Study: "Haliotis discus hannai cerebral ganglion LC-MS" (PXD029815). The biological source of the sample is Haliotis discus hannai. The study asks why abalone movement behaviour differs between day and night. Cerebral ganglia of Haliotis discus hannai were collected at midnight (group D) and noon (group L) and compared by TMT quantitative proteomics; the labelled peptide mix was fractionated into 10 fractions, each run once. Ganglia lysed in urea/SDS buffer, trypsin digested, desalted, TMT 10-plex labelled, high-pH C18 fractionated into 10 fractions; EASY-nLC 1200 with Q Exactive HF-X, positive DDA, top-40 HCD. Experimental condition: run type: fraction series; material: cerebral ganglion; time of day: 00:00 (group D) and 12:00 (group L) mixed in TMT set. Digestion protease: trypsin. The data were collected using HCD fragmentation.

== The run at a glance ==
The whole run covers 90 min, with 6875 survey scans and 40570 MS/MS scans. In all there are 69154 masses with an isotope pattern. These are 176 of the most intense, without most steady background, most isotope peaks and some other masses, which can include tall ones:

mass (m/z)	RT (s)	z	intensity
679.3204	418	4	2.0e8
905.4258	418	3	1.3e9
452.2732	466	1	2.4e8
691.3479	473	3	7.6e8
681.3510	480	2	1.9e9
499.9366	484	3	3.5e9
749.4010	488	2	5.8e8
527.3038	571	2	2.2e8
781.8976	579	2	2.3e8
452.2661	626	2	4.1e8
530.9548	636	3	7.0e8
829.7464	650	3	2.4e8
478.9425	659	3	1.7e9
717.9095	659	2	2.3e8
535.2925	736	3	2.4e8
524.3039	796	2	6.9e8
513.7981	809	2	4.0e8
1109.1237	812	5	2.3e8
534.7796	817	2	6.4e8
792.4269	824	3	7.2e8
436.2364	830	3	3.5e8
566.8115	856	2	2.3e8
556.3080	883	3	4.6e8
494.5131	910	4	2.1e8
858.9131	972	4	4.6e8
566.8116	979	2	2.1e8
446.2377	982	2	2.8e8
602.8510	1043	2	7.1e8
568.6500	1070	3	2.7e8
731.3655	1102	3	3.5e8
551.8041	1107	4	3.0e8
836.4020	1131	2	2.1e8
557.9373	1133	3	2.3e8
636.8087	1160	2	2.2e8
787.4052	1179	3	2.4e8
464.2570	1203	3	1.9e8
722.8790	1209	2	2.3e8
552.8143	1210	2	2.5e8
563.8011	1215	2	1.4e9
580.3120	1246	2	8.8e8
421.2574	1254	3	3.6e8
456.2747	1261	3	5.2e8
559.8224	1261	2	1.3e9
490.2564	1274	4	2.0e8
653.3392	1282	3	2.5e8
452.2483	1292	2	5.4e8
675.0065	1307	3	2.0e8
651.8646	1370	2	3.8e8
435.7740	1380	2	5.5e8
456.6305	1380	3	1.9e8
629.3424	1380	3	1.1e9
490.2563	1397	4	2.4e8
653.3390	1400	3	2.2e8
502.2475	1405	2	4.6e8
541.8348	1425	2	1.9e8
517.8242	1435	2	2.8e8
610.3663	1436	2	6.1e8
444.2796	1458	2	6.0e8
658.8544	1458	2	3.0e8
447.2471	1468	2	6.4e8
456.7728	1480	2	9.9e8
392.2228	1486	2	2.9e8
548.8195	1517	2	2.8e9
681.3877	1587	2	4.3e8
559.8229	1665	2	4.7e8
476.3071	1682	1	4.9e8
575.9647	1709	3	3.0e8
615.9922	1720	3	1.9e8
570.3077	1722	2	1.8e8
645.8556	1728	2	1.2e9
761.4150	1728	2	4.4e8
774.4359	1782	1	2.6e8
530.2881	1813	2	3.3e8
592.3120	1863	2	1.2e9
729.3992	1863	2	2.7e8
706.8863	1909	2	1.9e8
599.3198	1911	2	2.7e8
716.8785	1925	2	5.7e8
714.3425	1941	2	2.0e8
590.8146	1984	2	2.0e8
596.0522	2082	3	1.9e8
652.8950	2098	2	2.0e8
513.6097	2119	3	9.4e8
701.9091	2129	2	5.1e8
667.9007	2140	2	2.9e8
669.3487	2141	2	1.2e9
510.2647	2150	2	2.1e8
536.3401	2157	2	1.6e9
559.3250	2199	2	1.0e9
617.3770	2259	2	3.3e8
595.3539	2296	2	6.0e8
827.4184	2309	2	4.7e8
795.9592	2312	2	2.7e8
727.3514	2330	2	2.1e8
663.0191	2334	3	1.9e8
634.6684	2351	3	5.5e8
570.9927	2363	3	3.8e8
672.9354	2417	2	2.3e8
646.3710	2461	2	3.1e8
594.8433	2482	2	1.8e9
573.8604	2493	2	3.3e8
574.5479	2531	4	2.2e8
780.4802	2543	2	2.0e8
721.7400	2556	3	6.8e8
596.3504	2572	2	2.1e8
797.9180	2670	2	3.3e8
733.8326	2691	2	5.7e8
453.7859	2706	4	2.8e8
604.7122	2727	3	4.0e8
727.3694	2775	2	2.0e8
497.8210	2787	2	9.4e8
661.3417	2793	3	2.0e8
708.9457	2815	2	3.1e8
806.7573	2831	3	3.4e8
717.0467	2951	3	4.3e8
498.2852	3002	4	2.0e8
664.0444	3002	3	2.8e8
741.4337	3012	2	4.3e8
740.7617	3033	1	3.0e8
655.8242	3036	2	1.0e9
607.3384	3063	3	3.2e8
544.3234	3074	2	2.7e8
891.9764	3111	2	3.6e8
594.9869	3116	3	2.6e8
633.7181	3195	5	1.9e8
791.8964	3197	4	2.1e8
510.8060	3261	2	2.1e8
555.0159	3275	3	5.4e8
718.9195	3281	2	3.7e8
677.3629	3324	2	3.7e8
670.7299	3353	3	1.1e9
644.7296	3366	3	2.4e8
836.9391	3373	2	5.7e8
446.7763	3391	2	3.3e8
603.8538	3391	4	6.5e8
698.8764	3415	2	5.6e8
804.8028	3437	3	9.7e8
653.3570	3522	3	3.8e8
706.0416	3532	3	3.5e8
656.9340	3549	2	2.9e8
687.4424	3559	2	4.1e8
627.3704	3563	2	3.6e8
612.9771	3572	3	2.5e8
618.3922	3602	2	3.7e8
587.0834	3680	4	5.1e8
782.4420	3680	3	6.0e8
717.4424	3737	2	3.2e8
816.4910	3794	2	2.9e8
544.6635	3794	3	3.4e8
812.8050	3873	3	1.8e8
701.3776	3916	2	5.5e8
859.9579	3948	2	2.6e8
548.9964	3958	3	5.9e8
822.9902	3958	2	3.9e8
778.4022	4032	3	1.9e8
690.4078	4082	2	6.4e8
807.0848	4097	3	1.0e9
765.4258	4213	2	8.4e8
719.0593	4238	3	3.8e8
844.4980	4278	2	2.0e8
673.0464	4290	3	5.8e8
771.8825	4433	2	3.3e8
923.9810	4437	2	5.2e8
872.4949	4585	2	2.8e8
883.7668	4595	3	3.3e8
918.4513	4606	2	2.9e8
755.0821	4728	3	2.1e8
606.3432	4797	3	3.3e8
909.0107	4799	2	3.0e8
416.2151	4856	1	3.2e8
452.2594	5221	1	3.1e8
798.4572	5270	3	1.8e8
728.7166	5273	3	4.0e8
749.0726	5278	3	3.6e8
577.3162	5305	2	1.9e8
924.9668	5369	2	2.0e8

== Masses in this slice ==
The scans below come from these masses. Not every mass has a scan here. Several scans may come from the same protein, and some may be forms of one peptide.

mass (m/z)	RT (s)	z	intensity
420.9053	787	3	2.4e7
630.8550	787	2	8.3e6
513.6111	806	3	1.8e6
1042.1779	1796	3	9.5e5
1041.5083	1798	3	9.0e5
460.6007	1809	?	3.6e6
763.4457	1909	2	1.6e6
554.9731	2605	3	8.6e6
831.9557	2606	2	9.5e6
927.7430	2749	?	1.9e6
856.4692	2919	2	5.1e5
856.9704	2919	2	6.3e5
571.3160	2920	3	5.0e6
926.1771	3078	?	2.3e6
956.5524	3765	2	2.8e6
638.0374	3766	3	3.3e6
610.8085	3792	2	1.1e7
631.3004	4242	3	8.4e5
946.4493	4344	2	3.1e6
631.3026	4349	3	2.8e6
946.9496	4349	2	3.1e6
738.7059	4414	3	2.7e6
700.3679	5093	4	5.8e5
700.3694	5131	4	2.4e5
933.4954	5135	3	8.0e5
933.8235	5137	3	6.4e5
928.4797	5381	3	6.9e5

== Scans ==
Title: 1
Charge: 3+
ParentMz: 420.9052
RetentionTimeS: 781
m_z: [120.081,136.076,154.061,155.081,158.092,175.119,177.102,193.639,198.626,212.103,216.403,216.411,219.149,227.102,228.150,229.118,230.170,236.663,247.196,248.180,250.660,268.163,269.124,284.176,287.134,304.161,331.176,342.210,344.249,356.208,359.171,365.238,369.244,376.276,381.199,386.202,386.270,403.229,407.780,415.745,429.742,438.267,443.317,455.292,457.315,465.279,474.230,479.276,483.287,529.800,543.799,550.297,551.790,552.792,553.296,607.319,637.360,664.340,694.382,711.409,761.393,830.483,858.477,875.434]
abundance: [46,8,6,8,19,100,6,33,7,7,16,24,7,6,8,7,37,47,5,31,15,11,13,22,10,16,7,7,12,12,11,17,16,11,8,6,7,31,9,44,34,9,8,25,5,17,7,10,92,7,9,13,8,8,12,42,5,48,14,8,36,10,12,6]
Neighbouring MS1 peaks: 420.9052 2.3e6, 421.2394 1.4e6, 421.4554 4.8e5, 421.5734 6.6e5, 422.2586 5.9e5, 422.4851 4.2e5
Marked peaks: {"175.119": "y1 +R", "304.161": "y2 +E", "403.229": "y3 +V", "550.297": "y4 +F", "607.319": "y5 +G", "664.340": "y6 +G", "761.393": "y7 +P", "381.199": "y7 2+", "875.434": "y8 +N", "386.270": "b1 +(tmt)-R", "193.639": "b1 2+", "250.660": "b2 2+ +N", "711.409": "b5 +PGG", "356.208": "b5 2+", "858.477": "b6 +F", "429.742": "b6 2+", "479.276": "b7 2+ +V", "543.799": "b8 2+ +E", "158.092": "y1-NH3", "287.134": "y2-NH3", "386.202": "y3-NH3", "483.287": "b2-NH3", "637.360": "b4-NH3", "694.382": "b5-NH3", "830.483": "a6", "155.081": "internal PG", "212.103": "internal NP", "229.118": "internal VE", "269.124": "internal NPG", "359.171": "internal PGGF", "120.081": "imm F", "230.170": "whole tag"}
ID: (tmt)-RNPGGFVER
Reliability: 0.99
Close rivals: none
Source protein: Sodium/potassium-transporting ATPase subunit alpha (A0A386IQA3, Haliotis discus)

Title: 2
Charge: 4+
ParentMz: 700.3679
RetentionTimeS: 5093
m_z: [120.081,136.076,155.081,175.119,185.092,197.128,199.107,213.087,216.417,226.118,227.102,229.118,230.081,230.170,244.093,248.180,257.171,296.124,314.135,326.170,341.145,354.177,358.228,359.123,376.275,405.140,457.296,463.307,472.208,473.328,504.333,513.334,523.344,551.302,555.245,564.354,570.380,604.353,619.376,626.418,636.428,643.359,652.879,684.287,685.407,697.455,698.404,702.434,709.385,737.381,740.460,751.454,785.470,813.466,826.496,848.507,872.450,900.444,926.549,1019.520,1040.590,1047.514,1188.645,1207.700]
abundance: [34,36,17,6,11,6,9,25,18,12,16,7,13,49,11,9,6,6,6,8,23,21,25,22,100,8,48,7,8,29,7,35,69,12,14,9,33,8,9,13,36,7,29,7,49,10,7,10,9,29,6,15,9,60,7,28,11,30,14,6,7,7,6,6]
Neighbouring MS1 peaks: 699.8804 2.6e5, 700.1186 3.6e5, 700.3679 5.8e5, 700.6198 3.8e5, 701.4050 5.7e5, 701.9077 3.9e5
Marked peaks: {"376.275": "y1 +K(tmt)", "523.344": "y2 +F", "636.428": "y3 +L", "751.454": "y4 +D", "848.507": "y5 +P", "1188.645": "y8 +PEN", "358.228": "b1 +(tmt)-Q", "457.296": "b2 +V", "570.380": "b3 +L", "685.407": "b4 +D", "813.466": "b5 +Q", "926.549": "b6 +I", "1040.590": "b7 +N", "785.470": "a5", "185.092": "internal SP", "199.107": "internal PE-CO", "213.087": "internal PD", "227.102": "internal PE", "229.118": "internal LD", "244.093": "internal DQ", "296.124": "internal SPE-H2O", "314.135": "internal SPE", "326.170": "internal PDL", "341.145": "internal PEN", "120.081": "imm F", "136.076": "imm Y", "230.170": "whole tag"}
ID: (tmt)-QVLDQINN(deam)GYFSPENPDLFK(tmt) with an M+1 precursor
Reliability: 0.85
Close rivals: none
Source protein: Alpha-1,4 glucan phosphorylase (Pyg, A0A4P2VS78, Haliotis discus)

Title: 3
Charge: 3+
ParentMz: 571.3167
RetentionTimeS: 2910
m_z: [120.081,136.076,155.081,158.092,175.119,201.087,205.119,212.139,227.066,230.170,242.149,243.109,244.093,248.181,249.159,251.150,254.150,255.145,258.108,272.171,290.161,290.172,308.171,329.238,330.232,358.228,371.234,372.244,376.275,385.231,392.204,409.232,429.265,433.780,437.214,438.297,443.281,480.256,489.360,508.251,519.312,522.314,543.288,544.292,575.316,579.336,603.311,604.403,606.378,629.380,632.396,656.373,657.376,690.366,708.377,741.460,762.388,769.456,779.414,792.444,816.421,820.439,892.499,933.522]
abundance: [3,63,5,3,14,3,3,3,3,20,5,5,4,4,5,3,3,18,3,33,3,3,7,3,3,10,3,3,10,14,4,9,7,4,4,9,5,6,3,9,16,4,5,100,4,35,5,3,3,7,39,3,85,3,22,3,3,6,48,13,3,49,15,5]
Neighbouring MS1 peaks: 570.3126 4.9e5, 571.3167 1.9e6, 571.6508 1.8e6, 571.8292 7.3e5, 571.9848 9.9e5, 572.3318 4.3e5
Marked peaks: {"175.119": "y1 +R", "272.171": "y2 +P", "409.232": "y3 +H", "205.119": "y3 2+", "522.314": "y4 +L", "579.336": "y5 +G", "290.172": "y5 2+", "708.377": "y6 +E", "779.414": "y7 +A", "892.499": "y8 +I", "358.228": "b1 +(tmt)-Q", "429.265": "b2 +A", "544.292": "b3 +D", "657.376": "b4 +L", "820.439": "b5 +Y", "933.522": "b6 +I", "158.092": "y1-NH3", "255.145": "y2-NH3", "392.204": "y3-NH3", "690.366": "y6-H2O", "762.388": "y7-NH3", "330.232": "a1", "629.380": "a4", "792.444": "a5", "201.087": "internal AE", "251.150": "internal LH", "258.108": "internal AEG", "308.171": "internal GLH", "437.214": "internal EGLH", "136.076": "imm Y", "230.170": "whole tag"}
ID: (tmt)-QADLYIAEGLHPR
Reliability: 0.99
Close rivals: none
Source protein: Chaperonin containing T-complex polypeptide subunit zeta (H9AWU2, Haliotis discus)

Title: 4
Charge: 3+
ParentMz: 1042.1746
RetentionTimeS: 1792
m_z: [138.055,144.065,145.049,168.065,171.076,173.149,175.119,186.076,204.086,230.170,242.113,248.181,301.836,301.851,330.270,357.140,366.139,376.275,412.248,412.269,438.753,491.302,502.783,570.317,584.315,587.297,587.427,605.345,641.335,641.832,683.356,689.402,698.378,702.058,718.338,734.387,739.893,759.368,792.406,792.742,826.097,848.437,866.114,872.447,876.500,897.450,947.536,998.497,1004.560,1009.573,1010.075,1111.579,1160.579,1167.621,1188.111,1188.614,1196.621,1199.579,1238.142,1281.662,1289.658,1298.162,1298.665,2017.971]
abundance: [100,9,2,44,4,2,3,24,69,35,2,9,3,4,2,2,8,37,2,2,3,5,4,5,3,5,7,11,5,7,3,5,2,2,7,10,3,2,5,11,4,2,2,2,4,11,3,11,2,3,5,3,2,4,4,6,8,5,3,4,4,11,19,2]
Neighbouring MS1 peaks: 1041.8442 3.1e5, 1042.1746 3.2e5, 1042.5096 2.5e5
Marked peaks: {"376.275": "y1 +K(tmt)", "491.302": "y2 +D", "605.345": "y3 +N", "734.387": "y4 +E", "897.450": "y5 +Y", "998.497": "y6 +T", "1111.579": "y7 +I", "587.427": "b1 +(tmt)-K(tmt)", "876.500": "b3 +C(cam)E", "438.753": "b3 2+", "947.536": "b4 +A", "1004.560": "b5 +G", "502.783": "b5 2+", "1167.621": "b6 +Y", "584.315": "b6 2+", "1281.662": "b7 +N", "641.335": "b7 2+", "739.893": "b9-NH3 2+", "138.055": "HexNAc fragment", "144.065": "HexNAc fragment", "168.065": "HexNAc-2H2O", "186.076": "HexNAc-H2O", "204.086": "HexNAc", "366.139": "HexHexNAc", "1196.621": "Y0 2+", "1298.162": "Y1 2+", "230.170": "whole tag", "641.832": "b7 2+ isotope", "1298.665": "Y1 2+ isotope"}
ID: (tmt)-K(tmt)C(cam)EAGYN(HexNAc2Hex2)ITYENDK(tmt) with an M+2 precursor
Reliability: 0.90
Close rivals: none
Source protein: Cathepsin B-like cysteine proteinase (R4JJT1, Haliotis discus)

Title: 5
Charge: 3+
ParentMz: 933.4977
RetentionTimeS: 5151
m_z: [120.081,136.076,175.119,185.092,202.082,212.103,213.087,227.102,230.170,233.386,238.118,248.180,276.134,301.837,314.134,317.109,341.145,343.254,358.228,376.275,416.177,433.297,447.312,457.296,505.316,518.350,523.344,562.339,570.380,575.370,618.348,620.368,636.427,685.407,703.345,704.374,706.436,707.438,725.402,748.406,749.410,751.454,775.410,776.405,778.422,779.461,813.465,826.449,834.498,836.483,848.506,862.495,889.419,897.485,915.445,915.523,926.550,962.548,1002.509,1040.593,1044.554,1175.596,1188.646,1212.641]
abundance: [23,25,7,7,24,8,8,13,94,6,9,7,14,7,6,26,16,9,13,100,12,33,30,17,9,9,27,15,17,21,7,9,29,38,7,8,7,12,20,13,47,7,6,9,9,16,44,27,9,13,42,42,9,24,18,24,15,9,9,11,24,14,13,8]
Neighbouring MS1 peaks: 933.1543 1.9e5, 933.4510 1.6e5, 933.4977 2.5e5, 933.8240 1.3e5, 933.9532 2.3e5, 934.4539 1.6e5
Marked peaks: {"376.275": "y1 +K(tmt)", "523.344": "y2 +F", "636.427": "y3 +L", "751.454": "y4 +D", "848.506": "y5 +P", "962.548": "y6 +N", "1188.646": "y8 +PE", "358.228": "b1 +(tmt)-Q", "457.296": "b2 +V", "570.380": "b3 +L", "685.407": "b4 +D", "813.465": "b5 +Q", "926.550": "b6 +I", "1040.593": "b7 +N", "314.134": "internal SPE", "341.145": "internal PEN", "120.081": "imm F", "136.076": "imm Y", "230.170": "whole tag"}
ID: (tmt)-QVLDQINNGYFSPENPDLFK(tmt) with an M+2 precursor
Reliability: 0.55
Close rivals: (tmt)-QVLDQINN(deam)GYFSPENPDLFK(tmt) with an M+1 precursor (0.45)
The 1 Da shift has two readings: isotope or deamidation.
Source protein: Alpha-1,4 glucan phosphorylase (Pyg, A0A4P2VS78, Haliotis discus)

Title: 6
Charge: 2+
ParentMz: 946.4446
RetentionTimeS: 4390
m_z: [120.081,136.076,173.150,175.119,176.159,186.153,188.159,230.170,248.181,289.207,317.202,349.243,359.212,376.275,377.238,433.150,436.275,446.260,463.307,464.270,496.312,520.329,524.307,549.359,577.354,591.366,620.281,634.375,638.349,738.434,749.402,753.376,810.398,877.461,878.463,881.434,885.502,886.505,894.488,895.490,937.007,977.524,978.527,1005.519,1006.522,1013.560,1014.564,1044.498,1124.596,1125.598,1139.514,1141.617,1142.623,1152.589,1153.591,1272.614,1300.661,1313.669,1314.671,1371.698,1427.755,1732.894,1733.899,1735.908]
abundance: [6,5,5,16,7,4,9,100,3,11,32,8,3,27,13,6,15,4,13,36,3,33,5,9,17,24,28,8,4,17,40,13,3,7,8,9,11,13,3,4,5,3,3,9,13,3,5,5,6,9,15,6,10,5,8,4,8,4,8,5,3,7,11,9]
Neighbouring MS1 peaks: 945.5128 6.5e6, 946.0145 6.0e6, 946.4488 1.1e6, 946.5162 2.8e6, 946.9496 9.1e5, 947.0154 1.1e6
Marked peaks: {"175.119": "y1 +R", "620.281": "y5", "1139.514": "y10", "377.238": "b1 +(tmt)-F", "524.307": "b2 +F", "638.349": "b3 +N", "753.376": "b4 +N(deam)", "810.398": "b5 +G", "881.434": "b6 +A", "1044.498": "b7 +Y", "1272.614": "b9 +ID", "433.150": "y3-NH3", "349.243": "a1", "496.312": "a2", "120.081": "imm F", "136.076": "imm Y", "230.170": "whole tag"}
ID: (tmt)-FFNN(deam)GAYIDAVC(cam)DR
Reliability: 0.99
Close rivals: none
Source protein: Alpha-1,4 glucan phosphorylase (Pyg, A0A4P2VS78, Haliotis discus)

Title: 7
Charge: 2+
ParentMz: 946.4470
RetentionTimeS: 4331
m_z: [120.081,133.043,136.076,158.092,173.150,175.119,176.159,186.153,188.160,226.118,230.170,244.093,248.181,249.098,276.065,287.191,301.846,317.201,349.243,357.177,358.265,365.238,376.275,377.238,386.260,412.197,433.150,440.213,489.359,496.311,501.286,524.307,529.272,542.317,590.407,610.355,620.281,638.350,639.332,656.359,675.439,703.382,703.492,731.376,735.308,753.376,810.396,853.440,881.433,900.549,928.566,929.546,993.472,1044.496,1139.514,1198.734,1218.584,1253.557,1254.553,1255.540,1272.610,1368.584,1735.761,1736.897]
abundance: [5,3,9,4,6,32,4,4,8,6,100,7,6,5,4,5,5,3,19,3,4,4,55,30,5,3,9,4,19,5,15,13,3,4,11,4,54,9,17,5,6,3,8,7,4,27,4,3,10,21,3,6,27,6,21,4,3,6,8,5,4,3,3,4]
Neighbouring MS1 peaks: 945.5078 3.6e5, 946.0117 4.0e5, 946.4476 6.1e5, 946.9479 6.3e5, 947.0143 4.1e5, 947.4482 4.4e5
Same precursor as scan 6. The peaks in common include scan 6's b4, b5, b6, b7, b9, y1, y5 and y10.
Marked peaks: {"175.119": "y1 +R", "620.281": "y5", "735.308": "y6 +D", "1139.514": "y10", "1368.584": "y12 +NN(deam)", "377.238": "b1 +(tmt)-F", "524.307": "b2 +F", "638.350": "b3 +N", "753.376": "b4 +N(deam)", "810.396": "b5 +G", "881.433": "b6 +A", "1044.496": "b7 +Y", "1272.610": "b9 +ID", "158.092": "y1-NH3", "433.150": "y3-NH3", "349.243": "a1", "496.311": "a2", "610.355": "a3", "853.440": "a6", "244.093": "internal N(deam)GA", "120.081": "imm F", "133.043": "imm C(cam)", "136.076": "imm Y", "230.170": "whole tag"}
ID: (tmt)-FFNN(deam)GAYIDAVC(cam)DR
Reliability: 0.75
Close rivals: (tmt)-FFN(deam)NGAYIDAVC(cam)DR (0.20)
The doubt is over which residue is modified.
Source protein: Alpha-1,4 glucan phosphorylase (Pyg, A0A4P2VS78, Haliotis discus)

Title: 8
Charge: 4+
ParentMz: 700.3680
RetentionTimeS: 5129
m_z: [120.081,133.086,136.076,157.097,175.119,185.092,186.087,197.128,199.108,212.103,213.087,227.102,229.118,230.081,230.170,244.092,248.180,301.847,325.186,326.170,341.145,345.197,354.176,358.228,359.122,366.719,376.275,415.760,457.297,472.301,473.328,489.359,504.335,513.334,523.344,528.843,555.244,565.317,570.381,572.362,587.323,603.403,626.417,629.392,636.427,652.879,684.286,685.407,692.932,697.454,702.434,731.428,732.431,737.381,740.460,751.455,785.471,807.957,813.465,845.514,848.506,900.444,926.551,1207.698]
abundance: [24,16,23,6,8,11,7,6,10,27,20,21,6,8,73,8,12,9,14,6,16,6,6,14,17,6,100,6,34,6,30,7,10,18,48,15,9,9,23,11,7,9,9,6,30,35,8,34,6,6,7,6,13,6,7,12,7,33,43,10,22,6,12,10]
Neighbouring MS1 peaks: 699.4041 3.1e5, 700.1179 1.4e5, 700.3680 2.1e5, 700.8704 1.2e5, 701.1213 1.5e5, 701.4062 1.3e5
Marked peaks: {"376.275": "y1 +K(tmt)", "523.344": "y2 +F", "636.427": "y3 +L", "751.455": "y4 +D", "848.506": "y5 +P", "358.228": "b1 +(tmt)-Q", "457.297": "b2 +V", "570.381": "b3 +L", "685.407": "b4 +D", "813.465": "b5 +Q", "926.551": "b6 +I", "785.471": "a5", "157.097": "internal SP-CO", "185.092": "internal SP", "199.108": "internal PE-CO", "212.103": "internal NP", "213.087": "internal PD", "227.102": "internal PE", "229.118": "internal LD", "244.092": "internal DQ", "326.170": "internal PDL", "341.145": "internal PEN", "120.081": "imm F", "136.076": "imm Y", "230.170": "whole tag"}
ID: (tmt)-QVLDQINN(deam)GYFSPENPDLFK(tmt) with an M+1 precursor
Reliability: 0.70
Close rivals: (tmt)-QVLDQINNGYFSPEN(deam)PDLFK(tmt) with an M+1 precursor (0.10); (tmt)-QVLDQIN(deam)NGYFSPENPDLFK(tmt) with an M+1 precursor (0.10)
Source protein: Alpha-1,4 glucan phosphorylase (Pyg, A0A4P2VS78, Haliotis discus)

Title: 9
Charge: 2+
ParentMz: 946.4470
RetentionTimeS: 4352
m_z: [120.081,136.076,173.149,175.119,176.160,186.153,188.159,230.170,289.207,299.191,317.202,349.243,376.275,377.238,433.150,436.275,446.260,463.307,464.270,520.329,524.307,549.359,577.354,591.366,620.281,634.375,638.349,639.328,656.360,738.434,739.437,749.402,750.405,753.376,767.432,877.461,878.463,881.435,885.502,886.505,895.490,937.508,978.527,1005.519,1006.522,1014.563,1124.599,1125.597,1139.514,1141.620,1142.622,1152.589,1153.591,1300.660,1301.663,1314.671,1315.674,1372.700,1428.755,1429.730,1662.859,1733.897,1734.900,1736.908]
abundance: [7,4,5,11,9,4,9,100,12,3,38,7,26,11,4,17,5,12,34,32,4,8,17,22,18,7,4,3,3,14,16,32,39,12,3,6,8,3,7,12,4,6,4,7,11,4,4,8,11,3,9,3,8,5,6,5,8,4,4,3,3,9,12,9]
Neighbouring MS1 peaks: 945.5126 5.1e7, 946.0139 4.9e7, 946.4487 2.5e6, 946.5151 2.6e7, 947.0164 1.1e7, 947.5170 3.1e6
The same precursor as scan 6. The peaks in common include that scan's b1, b2, b3, b4, b6, y1, y5 and y10.
Marked peaks: {"175.119": "y1 +R", "620.281": "y5", "1139.514": "y10", "377.238": "b1 +(tmt)-F", "524.307": "b2 +F", "638.349": "b3 +N", "753.376": "b4 +N(deam)", "881.435": "b6 +GA", "433.150": "y3-NH3", "349.243": "a1", "120.081": "imm F", "136.076": "imm Y", "230.170": "whole tag"}
ID: (tmt)-FFNN(deam)GAYIDAVC(cam)DR
Reliability: 0.80
Close rivals: none
Source protein: Alpha-1,4 glucan phosphorylase (Pyg, A0A4P2VS78, Haliotis discus), if the peptide is right

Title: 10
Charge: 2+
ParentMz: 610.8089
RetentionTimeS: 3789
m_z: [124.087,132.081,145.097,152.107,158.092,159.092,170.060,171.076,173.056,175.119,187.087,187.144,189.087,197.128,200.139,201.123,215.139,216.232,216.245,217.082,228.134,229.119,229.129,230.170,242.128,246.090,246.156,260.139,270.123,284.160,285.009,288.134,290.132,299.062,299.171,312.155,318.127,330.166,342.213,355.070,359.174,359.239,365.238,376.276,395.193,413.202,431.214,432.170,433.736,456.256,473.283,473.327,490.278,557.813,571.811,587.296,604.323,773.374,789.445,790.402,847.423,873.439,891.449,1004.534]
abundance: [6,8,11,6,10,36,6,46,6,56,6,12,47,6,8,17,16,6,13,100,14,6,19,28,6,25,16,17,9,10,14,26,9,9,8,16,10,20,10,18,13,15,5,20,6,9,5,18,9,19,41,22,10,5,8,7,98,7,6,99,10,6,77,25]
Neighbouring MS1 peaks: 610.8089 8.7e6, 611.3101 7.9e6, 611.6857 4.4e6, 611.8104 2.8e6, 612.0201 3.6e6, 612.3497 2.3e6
Marked peaks: {"175.119": "y1 +R", "246.156": "y2 +A", "359.239": "y3 +L", "473.283": "y4 +N", "604.323": "y5 +M", "790.402": "y6 +W", "891.449": "y7 +T", "1004.534": "y8 +L", "217.082": "b2 +TD", "330.166": "b3 +L", "431.214": "b4 +T", "158.092": "y1-NH3", "229.129": "y2-NH3", "342.213": "y3-NH3", "456.256": "y4-NH3", "587.296": "y5-NH3", "773.374": "y6-NH3", "873.439": "y7-H2O", "312.155": "b3-H2O", "413.202": "b4-H2O", "189.087": "a2", "187.144": "internal LT-CO", "197.128": "internal LT-H2O", "200.139": "internal NL-CO", "201.123": "internal DL-CO", "215.139": "internal LT", "228.134": "internal NL", "229.119": "internal DL", "246.090": "internal MN", "260.139": "internal TW-CO", "270.123": "internal TW-H2O", "288.134": "internal TW", "290.132": "internal WM-CO", "299.171": "internal NLA", "318.127": "internal WM", "359.174": "internal MNL", "432.170": "internal WMN", "159.092": "imm W"}
ID: TDLTWMNLAR
Reliability: 0.99
Close rivals: none
Source protein: Sodium/potassium-transporting ATPase subunit alpha (A0A386IQA3, Haliotis discus)

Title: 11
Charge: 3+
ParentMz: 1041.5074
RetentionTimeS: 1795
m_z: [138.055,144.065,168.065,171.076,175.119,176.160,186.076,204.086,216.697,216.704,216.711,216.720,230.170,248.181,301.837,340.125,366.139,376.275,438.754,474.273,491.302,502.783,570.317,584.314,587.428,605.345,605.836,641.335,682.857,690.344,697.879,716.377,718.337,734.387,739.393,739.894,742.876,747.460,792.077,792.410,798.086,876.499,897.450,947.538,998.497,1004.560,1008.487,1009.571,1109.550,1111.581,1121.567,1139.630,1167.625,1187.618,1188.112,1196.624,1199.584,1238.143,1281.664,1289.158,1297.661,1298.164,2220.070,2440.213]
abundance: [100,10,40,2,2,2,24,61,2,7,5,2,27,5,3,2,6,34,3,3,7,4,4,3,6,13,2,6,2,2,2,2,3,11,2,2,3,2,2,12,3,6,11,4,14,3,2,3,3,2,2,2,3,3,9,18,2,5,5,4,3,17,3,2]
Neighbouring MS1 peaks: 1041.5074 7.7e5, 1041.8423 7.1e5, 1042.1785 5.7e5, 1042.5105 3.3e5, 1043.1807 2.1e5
Marked peaks: {"376.275": "y1 +K(tmt)", "491.302": "y2 +D", "605.345": "y3 +N", "734.387": "y4 +E", "897.450": "y5 +Y", "998.497": "y6 +T", "1111.581": "y7 +I", "587.428": "b1 +(tmt)-K(tmt)", "747.460": "b2 +C(cam)", "876.499": "b3 +E", "438.754": "b3 2+", "947.538": "b4 +A", "474.273": "b4 2+", "1004.560": "b5 +G", "502.783": "b5 2+", "1167.625": "b6 +Y", "584.314": "b6 2+", "1281.664": "b7 +N", "641.335": "b7 2+", "697.879": "b8 2+ +I", "716.377": "y4-H2O", "739.393": "b9-H2O 2+", "739.894": "b9-NH3 2+", "1139.630": "a6", "138.055": "HexNAc fragment", "144.065": "HexNAc fragment", "168.065": "HexNAc-2H2O", "186.076": "HexNAc-H2O", "204.086": "HexNAc", "366.139": "HexHexNAc", "798.086": "Y0 3+", "1196.624": "Y0 2+", "1298.164": "Y1 2+", "230.170": "whole tag"}
ID: (tmt)-K(tmt)C(cam)EAGYN(HexNAc2Hex2)ITYENDK(tmt)
Reliability: 0.90
Close rivals: none
Source protein: Cathepsin B-like cysteine proteinase (R4JJT1, Haliotis discus)

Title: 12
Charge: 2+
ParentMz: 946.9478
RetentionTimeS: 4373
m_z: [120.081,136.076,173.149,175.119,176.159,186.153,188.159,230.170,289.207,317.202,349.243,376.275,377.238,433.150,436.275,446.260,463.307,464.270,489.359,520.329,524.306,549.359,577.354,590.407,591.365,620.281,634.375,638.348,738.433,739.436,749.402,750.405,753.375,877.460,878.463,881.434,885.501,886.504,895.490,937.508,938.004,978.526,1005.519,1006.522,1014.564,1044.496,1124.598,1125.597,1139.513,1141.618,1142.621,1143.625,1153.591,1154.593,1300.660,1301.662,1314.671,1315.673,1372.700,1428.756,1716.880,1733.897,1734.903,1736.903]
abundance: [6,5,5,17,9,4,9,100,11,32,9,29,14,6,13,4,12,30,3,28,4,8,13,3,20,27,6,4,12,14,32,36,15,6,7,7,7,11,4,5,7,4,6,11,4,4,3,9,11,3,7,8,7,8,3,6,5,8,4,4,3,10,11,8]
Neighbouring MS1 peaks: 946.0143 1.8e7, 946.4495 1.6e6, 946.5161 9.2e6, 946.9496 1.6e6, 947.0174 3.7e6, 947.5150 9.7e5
Marked peaks: {"175.119": "y1 +R", "620.281": "y5", "1139.513": "y10", "377.238": "b1 +(tmt)-F", "524.306": "b2 +F", "638.348": "b3 +N", "753.375": "b4 +N(deam)", "881.434": "b6 +GA", "1044.496": "b7 +Y", "433.150": "y3-NH3", "349.243": "a1", "120.081": "imm F", "136.076": "imm Y", "230.170": "whole tag"}
ID: (tmt)-FFNN(deam)GAYIDAVC(cam)DR with an M+1 precursor
Reliability: 0.60
Close rivals: none
Source protein: Alpha-1,4 glucan phosphorylase (Pyg, A0A4P2VS78, Haliotis discus), if the peptide is right

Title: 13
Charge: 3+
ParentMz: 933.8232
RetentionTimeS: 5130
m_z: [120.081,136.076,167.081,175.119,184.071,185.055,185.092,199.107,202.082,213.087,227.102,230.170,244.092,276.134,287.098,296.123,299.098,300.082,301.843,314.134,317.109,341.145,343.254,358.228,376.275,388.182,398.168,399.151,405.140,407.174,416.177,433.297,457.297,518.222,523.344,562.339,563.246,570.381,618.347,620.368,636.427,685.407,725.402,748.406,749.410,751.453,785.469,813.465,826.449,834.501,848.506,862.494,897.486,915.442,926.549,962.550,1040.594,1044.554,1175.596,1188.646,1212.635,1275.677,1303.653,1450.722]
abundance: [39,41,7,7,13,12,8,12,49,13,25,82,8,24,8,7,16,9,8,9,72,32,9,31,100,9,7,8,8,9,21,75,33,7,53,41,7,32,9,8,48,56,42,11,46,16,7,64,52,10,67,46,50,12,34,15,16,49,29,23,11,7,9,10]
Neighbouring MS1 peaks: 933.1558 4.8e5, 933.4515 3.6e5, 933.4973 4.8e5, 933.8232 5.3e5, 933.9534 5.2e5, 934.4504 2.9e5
Marked peaks: {"376.275": "y1 +K(tmt)", "523.344": "y2 +F", "636.427": "y3 +L", "751.453": "y4 +D", "848.506": "y5 +P", "962.550": "y6 +N", "1188.646": "y8 +PE", "1275.677": "y9 +S", "358.228": "b1 +(tmt)-Q", "457.297": "b2 +V", "570.381": "b3 +L", "685.407": "b4 +D", "813.465": "b5 +Q", "926.549": "b6 +I", "1040.594": "b7 +N", "1212.635": "b9 +N(deam)G", "785.469": "a5", "167.081": "internal SP-H2O", "185.092": "internal SP", "199.107": "internal PE-CO", "213.087": "internal PD", "227.102": "internal PE", "244.092": "internal DQ", "287.098": "internal NN(deam)G", "296.123": "internal SPE-H2O", "314.134": "internal SPE", "341.145": "internal PEN", "398.168": "internal YFS", "120.081": "imm F", "136.076": "imm Y", "230.170": "whole tag"}
ID: (tmt)-QVLDQINN(deam)GYFSPENPDLFK(tmt) with an M+2 precursor
Reliability: 0.90
Close rivals: none
Source protein: Alpha-1,4 glucan phosphorylase (Pyg, A0A4P2VS78, Haliotis discus)

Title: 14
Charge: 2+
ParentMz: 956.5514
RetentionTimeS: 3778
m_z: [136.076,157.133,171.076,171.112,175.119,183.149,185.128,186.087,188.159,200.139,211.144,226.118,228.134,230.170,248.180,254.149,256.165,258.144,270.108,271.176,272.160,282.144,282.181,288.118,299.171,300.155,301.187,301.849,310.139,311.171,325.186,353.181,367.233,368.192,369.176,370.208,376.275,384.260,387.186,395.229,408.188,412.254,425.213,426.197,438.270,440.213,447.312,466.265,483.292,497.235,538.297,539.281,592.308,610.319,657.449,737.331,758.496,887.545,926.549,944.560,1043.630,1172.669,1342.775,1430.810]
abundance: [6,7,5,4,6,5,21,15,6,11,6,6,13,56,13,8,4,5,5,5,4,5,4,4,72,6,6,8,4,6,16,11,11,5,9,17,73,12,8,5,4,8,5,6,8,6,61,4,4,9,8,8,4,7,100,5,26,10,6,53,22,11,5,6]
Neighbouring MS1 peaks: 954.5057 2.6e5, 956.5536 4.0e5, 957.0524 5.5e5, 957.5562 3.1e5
Marked peaks: {"376.275": "y1 +K(tmt)", "447.312": "y2 +A", "657.449": "y4 +PI", "758.496": "y5 +T", "887.545": "y6 +E", "944.560": "y7 +G", "1043.630": "y8 +V", "1172.669": "y9 +E", "1342.775": "y11 +GL", "185.128": "b2 +IA", "299.171": "b3 +N", "412.254": "b4 +L", "483.292": "b5 +A", "926.549": "y7-H2O", "282.144": "b3-NH3", "395.229": "b4-NH3", "466.265": "b5-NH3", "610.319": "b7-NH3", "157.133": "a2", "271.176": "a3", "384.260": "a4", "171.112": "internal GL", "183.149": "internal PI-CO", "186.087": "internal AN", "200.139": "internal NL-CO", "211.144": "internal PI", "228.134": "internal NL", "254.149": "internal LAS-H2O", "258.144": "internal SGL", "270.108": "internal GET-H2O", "272.160": "internal LAS", "282.181": "internal PIA", "288.118": "internal GET", "300.155": "internal GLE", "370.208": "internal ANLA", "387.186": "internal SGLE", "230.170": "whole tag"}
ID: IANLASGLEVGETPIAK(tmt)
Reliability: 0.99
Close rivals: none
Source protein: Sodium/potassium-transporting ATPase subunit alpha (A0A386IQA3, Haliotis discus)

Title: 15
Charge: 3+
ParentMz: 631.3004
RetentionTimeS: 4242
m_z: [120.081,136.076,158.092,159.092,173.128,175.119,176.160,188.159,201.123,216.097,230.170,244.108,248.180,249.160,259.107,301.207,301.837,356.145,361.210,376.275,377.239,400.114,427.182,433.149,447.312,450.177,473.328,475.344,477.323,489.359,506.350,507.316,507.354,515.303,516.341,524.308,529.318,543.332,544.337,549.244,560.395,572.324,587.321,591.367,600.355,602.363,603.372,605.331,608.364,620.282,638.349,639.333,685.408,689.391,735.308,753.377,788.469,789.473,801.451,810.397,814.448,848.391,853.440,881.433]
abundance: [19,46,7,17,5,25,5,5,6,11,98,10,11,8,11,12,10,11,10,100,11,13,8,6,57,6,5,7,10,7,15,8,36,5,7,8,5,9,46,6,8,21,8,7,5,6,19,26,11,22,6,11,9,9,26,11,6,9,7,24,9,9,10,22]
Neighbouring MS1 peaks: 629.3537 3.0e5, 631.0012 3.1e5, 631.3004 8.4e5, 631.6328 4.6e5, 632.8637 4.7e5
Same neutral mass as scan 6, in a different charge state, but 2 min earlier. Shared peaks include that scan's b1, b2, b3, b4, b5, b6, y1 and y5.
Marked peaks: {"175.119": "y1 +R", "450.177": "y3 +C(cam)D", "549.244": "y4 +V", "620.282": "y5 +A", "735.308": "y6 +D", "848.391": "y7 +I", "377.239": "b1 +(tmt)-F", "524.308": "b2 +F", "638.349": "b3 +N", "753.377": "b4 +N(deam)", "810.397": "b5 +G", "881.433": "b6 +A", "158.092": "y1-NH3", "433.149": "y3-NH3", "853.440": "a6", "120.081": "imm F", "136.076": "imm Y", "230.170": "whole tag"}
ID: (tmt)-FFNN(deam)GAYIDAVC(cam)DR
Reliability: 0.80
Close rivals: (tmt)-FFN(deam)NGAYIDAVC(cam)DR (0.15)
The doubt is over which residue is modified.
Source protein: Alpha-1,4 glucan phosphorylase (Pyg, A0A4P2VS78, Haliotis discus)

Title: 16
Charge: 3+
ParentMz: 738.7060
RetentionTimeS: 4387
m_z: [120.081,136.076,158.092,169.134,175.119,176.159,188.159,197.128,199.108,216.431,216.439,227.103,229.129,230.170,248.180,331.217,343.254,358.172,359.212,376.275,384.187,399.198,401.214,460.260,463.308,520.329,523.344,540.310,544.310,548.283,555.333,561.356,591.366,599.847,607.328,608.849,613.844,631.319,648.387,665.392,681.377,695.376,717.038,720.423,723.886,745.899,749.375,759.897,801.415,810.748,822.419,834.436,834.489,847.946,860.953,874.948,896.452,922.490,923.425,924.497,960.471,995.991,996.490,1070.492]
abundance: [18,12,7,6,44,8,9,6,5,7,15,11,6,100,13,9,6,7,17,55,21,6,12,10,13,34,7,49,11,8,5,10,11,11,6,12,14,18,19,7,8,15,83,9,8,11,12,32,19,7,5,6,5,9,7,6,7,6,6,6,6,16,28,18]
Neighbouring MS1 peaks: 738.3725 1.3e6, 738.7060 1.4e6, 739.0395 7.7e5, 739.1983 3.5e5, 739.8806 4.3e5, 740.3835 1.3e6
Marked peaks: {"175.119": "y1 +R", "401.214": "y3 +PE", "548.283": "y4 +F", "359.212": "b1 +(tmt)-E", "460.260": "b2 +T", "607.328": "b3 +F", "540.310": "b5 2+ +K(tmt)D", "613.844": "b6 2+ +F", "695.376": "b7 2+ +Y", "759.897": "b8 2+ +E", "158.092": "y1-NH3", "384.187": "y3-NH3", "631.319": "y5-CH4SO", "923.425": "y7-CH4SO", "1070.492": "y8-CH4SO", "331.217": "a1", "717.038": "precursor-CH4SO 3+", "120.081": "imm F", "136.076": "imm Y", "230.170": "whole tag"}
ID: (tmt)-ETFK(tmt)DFYEM(ox)FPER with an M+1 precursor
Reliability: 0.99
Close rivals: none
Source protein: Alpha-1,4 glucan phosphorylase (Pyg, A0A4P2VS78, Haliotis discus)

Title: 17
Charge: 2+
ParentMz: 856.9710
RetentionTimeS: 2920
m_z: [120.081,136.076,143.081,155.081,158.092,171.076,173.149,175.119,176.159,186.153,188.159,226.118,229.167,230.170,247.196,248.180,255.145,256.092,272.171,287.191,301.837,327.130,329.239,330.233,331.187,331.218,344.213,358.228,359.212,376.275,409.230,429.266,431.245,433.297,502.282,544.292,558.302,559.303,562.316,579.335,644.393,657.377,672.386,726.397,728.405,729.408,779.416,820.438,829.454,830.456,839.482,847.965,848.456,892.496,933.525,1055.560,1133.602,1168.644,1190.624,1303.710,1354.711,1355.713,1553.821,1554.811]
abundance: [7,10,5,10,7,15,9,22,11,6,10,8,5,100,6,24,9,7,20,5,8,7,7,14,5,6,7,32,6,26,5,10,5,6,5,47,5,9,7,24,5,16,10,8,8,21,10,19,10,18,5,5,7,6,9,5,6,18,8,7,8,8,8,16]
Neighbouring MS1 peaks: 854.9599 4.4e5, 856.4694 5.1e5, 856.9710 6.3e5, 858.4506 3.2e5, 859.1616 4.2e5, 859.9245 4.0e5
Marked peaks: {"175.119": "y1 +R", "272.171": "y2 +P", "409.230": "y3 +H", "579.335": "y5 +GL", "779.416": "y7 +AE", "892.496": "y8 +I", "1055.560": "y9 +Y", "1168.644": "y10 +L", "1354.711": "y12 +AD", "358.228": "b1 +(tmt)-Q", "429.266": "b2 +A", "544.292": "b3 +D", "657.377": "b4 +L", "820.438": "b5 +Y", "933.525": "b6 +I", "1133.602": "b8 +AE", "1190.624": "b9 +G", "1303.710": "b10 +L", "158.092": "y1-NH3", "255.145": "y2-NH3", "330.233": "a1", "136.076": "imm Y", "230.170": "whole tag", "1355.713": "y12 isotope"}
ID: (tmt)-QADLYIAEGLHPR with an M+1 precursor
Reliability: 0.99
Close rivals: none
Source protein: Chaperonin containing T-complex polypeptide subunit zeta (H9AWU2, Haliotis discus)

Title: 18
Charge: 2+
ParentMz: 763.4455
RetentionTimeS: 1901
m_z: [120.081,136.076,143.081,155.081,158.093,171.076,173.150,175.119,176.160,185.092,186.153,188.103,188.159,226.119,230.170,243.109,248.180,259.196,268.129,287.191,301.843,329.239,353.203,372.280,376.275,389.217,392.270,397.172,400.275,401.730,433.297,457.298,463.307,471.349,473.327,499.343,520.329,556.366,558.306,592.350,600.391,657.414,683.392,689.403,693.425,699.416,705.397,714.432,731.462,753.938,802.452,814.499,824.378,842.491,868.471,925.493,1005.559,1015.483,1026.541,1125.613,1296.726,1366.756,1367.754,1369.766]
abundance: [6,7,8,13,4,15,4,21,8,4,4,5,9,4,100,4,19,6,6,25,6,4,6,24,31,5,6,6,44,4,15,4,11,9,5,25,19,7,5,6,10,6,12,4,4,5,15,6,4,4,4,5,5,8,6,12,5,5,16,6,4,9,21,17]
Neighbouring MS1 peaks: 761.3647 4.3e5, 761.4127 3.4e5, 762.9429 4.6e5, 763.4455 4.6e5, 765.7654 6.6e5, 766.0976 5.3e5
Marked peaks: {"376.275": "y1 +K(tmt)", "463.307": "y2 +S", "520.329": "y3 +G", "683.392": "y4 +Y", "868.471": "y6 +GQ", "925.493": "y7 +G", "1026.541": "y8 +T", "1125.613": "y9 +V", "287.191": "b1 +(tmt)-G", "400.275": "b2 +L", "499.343": "b3 +V", "600.391": "b4 +T", "657.414": "b5 +G", "714.432": "b6 +G", "842.491": "b7 +Q", "1005.559": "b8 +Y", "259.196": "a1", "372.280": "a2", "471.349": "a3", "814.499": "a7", "753.938": "precursor-H2O 2+", "243.109": "internal GGQ", "136.076": "imm Y", "230.170": "whole tag"}
ID: (tmt)-GLVTGGQYGSK(tmt) with an M+1 precursor
Reliability: 0.99
Close rivals: none
Source protein: Cathepsin B-like cysteine proteinase (R4JJT1, Haliotis discus)

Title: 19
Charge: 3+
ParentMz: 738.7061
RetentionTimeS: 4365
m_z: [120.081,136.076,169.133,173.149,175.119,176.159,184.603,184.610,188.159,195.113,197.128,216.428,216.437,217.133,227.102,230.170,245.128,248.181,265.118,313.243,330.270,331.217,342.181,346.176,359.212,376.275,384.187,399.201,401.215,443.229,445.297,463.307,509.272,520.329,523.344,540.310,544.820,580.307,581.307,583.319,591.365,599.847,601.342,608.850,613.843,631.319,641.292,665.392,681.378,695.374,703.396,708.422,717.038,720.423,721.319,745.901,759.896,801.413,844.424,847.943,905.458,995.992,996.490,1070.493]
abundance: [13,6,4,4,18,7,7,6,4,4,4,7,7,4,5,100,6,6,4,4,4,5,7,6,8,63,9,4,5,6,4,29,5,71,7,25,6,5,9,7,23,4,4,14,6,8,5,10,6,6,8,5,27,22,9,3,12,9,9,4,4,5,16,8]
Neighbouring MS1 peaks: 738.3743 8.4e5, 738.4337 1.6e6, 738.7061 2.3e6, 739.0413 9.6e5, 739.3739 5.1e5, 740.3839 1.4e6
Marked peaks: {"175.119": "y1 +R", "401.215": "y3 +PE", "359.212": "b1 +(tmt)-E", "540.310": "b5 2+", "613.843": "b6 2+ +F", "695.374": "b7 2+ +Y", "759.896": "b8 2+ +E", "384.187": "y3-NH3", "631.319": "y5-CH4SO", "1070.493": "y8-CH4SO", "331.217": "a1", "717.038": "precursor-CH4SO 3+", "120.081": "imm F", "136.076": "imm Y", "230.170": "whole tag"}
ID: (tmt)-ETFK(tmt)DFYEM(ox)FPER with an M+1 precursor
Reliability: 0.99
Close rivals: none
Source protein: Alpha-1,4 glucan phosphorylase (Pyg, A0A4P2VS78, Haliotis discus)

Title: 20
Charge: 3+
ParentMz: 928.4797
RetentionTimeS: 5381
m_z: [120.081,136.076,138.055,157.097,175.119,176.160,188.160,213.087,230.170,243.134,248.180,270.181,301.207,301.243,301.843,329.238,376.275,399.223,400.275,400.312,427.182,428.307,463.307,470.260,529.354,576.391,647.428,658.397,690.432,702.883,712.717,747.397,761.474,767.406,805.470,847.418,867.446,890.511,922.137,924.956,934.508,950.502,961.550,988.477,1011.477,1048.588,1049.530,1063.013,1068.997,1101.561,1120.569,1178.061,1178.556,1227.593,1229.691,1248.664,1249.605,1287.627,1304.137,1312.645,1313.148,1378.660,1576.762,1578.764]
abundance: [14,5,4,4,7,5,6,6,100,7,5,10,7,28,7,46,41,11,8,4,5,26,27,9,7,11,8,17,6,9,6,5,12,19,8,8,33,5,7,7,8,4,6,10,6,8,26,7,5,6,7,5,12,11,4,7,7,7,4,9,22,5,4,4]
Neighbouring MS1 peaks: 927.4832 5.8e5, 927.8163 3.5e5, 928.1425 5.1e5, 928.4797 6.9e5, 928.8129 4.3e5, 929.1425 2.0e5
Marked peaks: {"376.275": "y1 +K(tmt)", "463.307": "y2 +S", "576.391": "y3 +L", "647.428": "y4 +A", "761.474": "y5 +N", "890.511": "y6 +E", "961.550": "y7 +A", "1048.588": "y8 +S", "1248.664": "y10 +AE", "702.883": "y11 2+ +R", "767.406": "y12 2+ +E", "867.446": "y14 2+ +AE", "924.956": "y15 2+ +D", "1063.013": "y17 2+ +FE", "1178.061": "y19 2+ +TE", "1227.593": "y20 2+ +V", "329.238": "b1 +(tmt)-V", "428.307": "b2 +V", "529.354": "b3 +T", "658.397": "b4 +E", "805.470": "b5 +F", "934.508": "b6 +E", "1049.530": "b7 +D", "1120.569": "b8 +A", "1249.605": "b9 +E", "1378.660": "b10 +E", "1011.477": "b16 2+", "301.243": "a1", "400.312": "a2", "922.137": "precursor-H2O 3+", "120.081": "imm F", "230.170": "whole tag", "1178.556": "y19 2+ isotope"}
ID: (tmt)-VVTEFEDAEERAESAENALSK(tmt) with an M+1 precursor
Reliability: 0.99
Close rivals: none
Source protein: Myosin heavy chain (D2DS60, Haliotis discus)

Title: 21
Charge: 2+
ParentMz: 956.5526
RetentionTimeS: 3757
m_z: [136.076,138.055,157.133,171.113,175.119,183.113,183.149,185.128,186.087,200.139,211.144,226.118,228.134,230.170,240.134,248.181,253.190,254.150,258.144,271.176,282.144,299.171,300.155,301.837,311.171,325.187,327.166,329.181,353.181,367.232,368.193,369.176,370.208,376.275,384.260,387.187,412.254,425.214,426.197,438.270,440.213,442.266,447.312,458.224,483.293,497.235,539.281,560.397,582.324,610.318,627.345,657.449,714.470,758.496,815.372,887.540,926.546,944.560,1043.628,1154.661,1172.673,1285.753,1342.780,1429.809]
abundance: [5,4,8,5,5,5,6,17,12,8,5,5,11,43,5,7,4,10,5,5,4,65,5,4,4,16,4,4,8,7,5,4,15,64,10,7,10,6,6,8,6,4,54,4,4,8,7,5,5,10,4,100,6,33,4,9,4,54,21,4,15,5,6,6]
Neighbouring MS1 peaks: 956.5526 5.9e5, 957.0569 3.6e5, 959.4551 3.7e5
The same precursor as scan 14 and at about the same time. Recurring here: scan 14's y2, y4, y5, y6, y7, y8, y9 and y11.
Marked peaks: {"376.275": "y1 +K(tmt)", "447.312": "y2 +A", "560.397": "y3 +I", "657.449": "y4 +P", "758.496": "y5 +T", "887.540": "y6 +E", "944.560": "y7 +G", "1043.628": "y8 +V", "1172.673": "y9 +E", "1285.753": "y10 +L", "1342.780": "y11 +G", "1429.809": "y12 +S", "185.128": "b2 +IA", "299.171": "b3 +N", "412.254": "b4 +L", "483.293": "b5 +A", "627.345": "b7 +SG", "926.546": "y7-H2O", "1154.661": "y9-H2O", "282.144": "b3-NH3", "610.318": "b7-NH3", "157.133": "a2", "271.176": "a3", "384.260": "a4", "171.113": "internal GL", "183.149": "internal PI-CO", "186.087": "internal AN", "200.139": "internal NL-CO", "211.144": "internal PI", "228.134": "internal NL", "240.134": "internal SGL-H2O", "258.144": "internal SGL", "300.155": "internal GLE", "329.181": "internal LASG", "370.208": "internal ANLA", "387.187": "internal SGLE", "230.170": "whole tag"}
ID: IANLASGLEVGETPIAK(tmt)
Reliability: 0.99
Close rivals: none
Source protein: Sodium/potassium-transporting ATPase subunit alpha (A0A386IQA3, Haliotis discus)

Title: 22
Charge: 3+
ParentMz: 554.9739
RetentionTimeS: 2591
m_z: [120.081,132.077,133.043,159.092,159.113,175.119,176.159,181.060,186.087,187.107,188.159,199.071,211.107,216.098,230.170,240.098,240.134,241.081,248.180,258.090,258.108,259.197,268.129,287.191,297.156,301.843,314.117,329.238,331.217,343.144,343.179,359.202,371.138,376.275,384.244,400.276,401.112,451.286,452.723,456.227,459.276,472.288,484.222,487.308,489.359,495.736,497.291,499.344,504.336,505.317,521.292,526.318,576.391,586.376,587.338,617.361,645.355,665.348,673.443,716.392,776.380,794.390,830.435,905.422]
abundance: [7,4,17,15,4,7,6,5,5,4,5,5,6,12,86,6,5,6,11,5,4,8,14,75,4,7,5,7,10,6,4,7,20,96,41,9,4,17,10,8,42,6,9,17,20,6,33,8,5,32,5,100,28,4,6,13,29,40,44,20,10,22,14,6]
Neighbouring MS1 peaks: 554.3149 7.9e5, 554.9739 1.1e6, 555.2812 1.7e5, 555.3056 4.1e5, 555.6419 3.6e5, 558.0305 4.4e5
Marked peaks: {"376.275": "y1 +K(tmt)", "489.359": "y2 +L", "576.391": "y3 +S", "673.443": "y4 +P", "331.217": "b1 +(tmt)-T", "459.276": "b2 +Q", "645.355": "b3 +W", "716.392": "b4 +A", "830.435": "b5 +N", "617.361": "a3", "133.043": "imm C(cam)", "159.092": "imm W", "230.170": "whole tag"}
ID: (tmt)-TQWANC(cam)PSLK(tmt)
Reliability: 0.99
Close rivals: none
Source protein: Cathepsin B-like cysteine proteinase (R4JJT1, Haliotis discus)

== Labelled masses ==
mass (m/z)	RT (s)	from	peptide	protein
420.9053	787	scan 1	(tmt)-RNPGGFVER	Sodium/potassium-transporting ATPase subunit alpha (A0A386IQA3)
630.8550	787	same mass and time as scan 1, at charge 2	(tmt)-RNPGGFVER	Sodium/potassium-transporting ATPase subunit alpha (A0A386IQA3)
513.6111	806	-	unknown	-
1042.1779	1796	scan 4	(tmt)-K(tmt)C(cam)EAGYN(HexNAc2Hex2)ITYENDK(tmt) with an M+2 precursor	Cathepsin B-like cysteine proteinase (R4JJT1)
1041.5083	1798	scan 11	(tmt)-K(tmt)C(cam)EAGYN(HexNAc2Hex2)ITYENDK(tmt)	Cathepsin B-like cysteine proteinase (R4JJT1)
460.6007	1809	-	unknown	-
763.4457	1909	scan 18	(tmt)-GLVTGGQYGSK(tmt) with an M+1 precursor	Cathepsin B-like cysteine proteinase (R4JJT1)
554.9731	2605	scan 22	(tmt)-TQWANC(cam)PSLK(tmt)	Cathepsin B-like cysteine proteinase (R4JJT1)
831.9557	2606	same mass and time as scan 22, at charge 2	(tmt)-TQWANC(cam)PSLK(tmt)	Cathepsin B-like cysteine proteinase (R4JJT1)
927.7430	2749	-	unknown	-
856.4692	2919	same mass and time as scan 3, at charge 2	(tmt)-QADLYIAEGLHPR	Chaperonin containing T-complex polypeptide subunit zeta (H9AWU2)
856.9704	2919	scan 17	(tmt)-QADLYIAEGLHPR with an M+1 precursor	Chaperonin containing T-complex polypeptide subunit zeta (H9AWU2)
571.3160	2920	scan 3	(tmt)-QADLYIAEGLHPR	Chaperonin containing T-complex polypeptide subunit zeta (H9AWU2)
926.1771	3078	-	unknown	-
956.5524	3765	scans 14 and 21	IANLASGLEVGETPIAK(tmt)	Sodium/potassium-transporting ATPase subunit alpha (A0A386IQA3)
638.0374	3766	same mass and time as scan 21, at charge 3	IANLASGLEVGETPIAK(tmt)	Sodium/potassium-transporting ATPase subunit alpha (A0A386IQA3)
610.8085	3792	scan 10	TDLTWMNLAR	Sodium/potassium-transporting ATPase subunit alpha (A0A386IQA3)
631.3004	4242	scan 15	(tmt)-FFNN(deam)GAYIDAVC(cam)DR (site uncertain)	Pyg
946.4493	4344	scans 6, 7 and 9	(tmt)-FFNN(deam)GAYIDAVC(cam)DR	Pyg
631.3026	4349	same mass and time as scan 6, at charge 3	(tmt)-FFNN(deam)GAYIDAVC(cam)DR	Pyg
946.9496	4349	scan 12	(tmt)-FFNN(deam)GAYIDAVC(cam)DR with an M+1 precursor (uncertain)	Pyg, if the peptide is right
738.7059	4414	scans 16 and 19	(tmt)-ETFK(tmt)DFYEM(ox)FPER with an M+1 precursor	Pyg
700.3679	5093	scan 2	(tmt)-QVLDQINN(deam)GYFSPENPDLFK(tmt) with an M+1 precursor	Pyg
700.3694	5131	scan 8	(tmt)-QVLDQINN(deam)GYFSPENPDLFK(tmt) with an M+1 precursor (uncertain)	Pyg
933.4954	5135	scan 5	(tmt)-QVLDQINNGYFSPENPDLFK(tmt) with an M+2 precursor (uncertain)	Pyg
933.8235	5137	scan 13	(tmt)-QVLDQINN(deam)GYFSPENPDLFK(tmt) with an M+2 precursor	Pyg
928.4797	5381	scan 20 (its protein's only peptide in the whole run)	(tmt)-VVTEFEDAEERAESAENALSK(tmt) with an M+1 precursor	Myosin heavy chain (D2DS60) (rests on one peptide)

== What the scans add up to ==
- Scans 1, 10, 14 and 21: 3 peptides of Sodium/potassium-transporting ATPase subunit alpha (A0A386IQA3, Haliotis discus). These scans cover residues 279-295, 423-432 and 1020-1028 of its 1032 residues.
- Scans 2, 5, 6, 7, 8, 13, 15, 16 and 19: 3 peptides of Alpha-1,4 glucan phosphorylase (Pyg, A0A4P2VS78, Haliotis discus). These scans cover residues 258-271, 468-480 and 742-761 of its 853 residues. Scans 9 and 12 may belong here too.
- Scans 4, 11, 18 and 22: 3 peptides of Cathepsin B-like cysteine proteinase (R4JJT1, Haliotis discus). These scans cover residues 94-103, 171-181 and 215-228 of its 336 residues.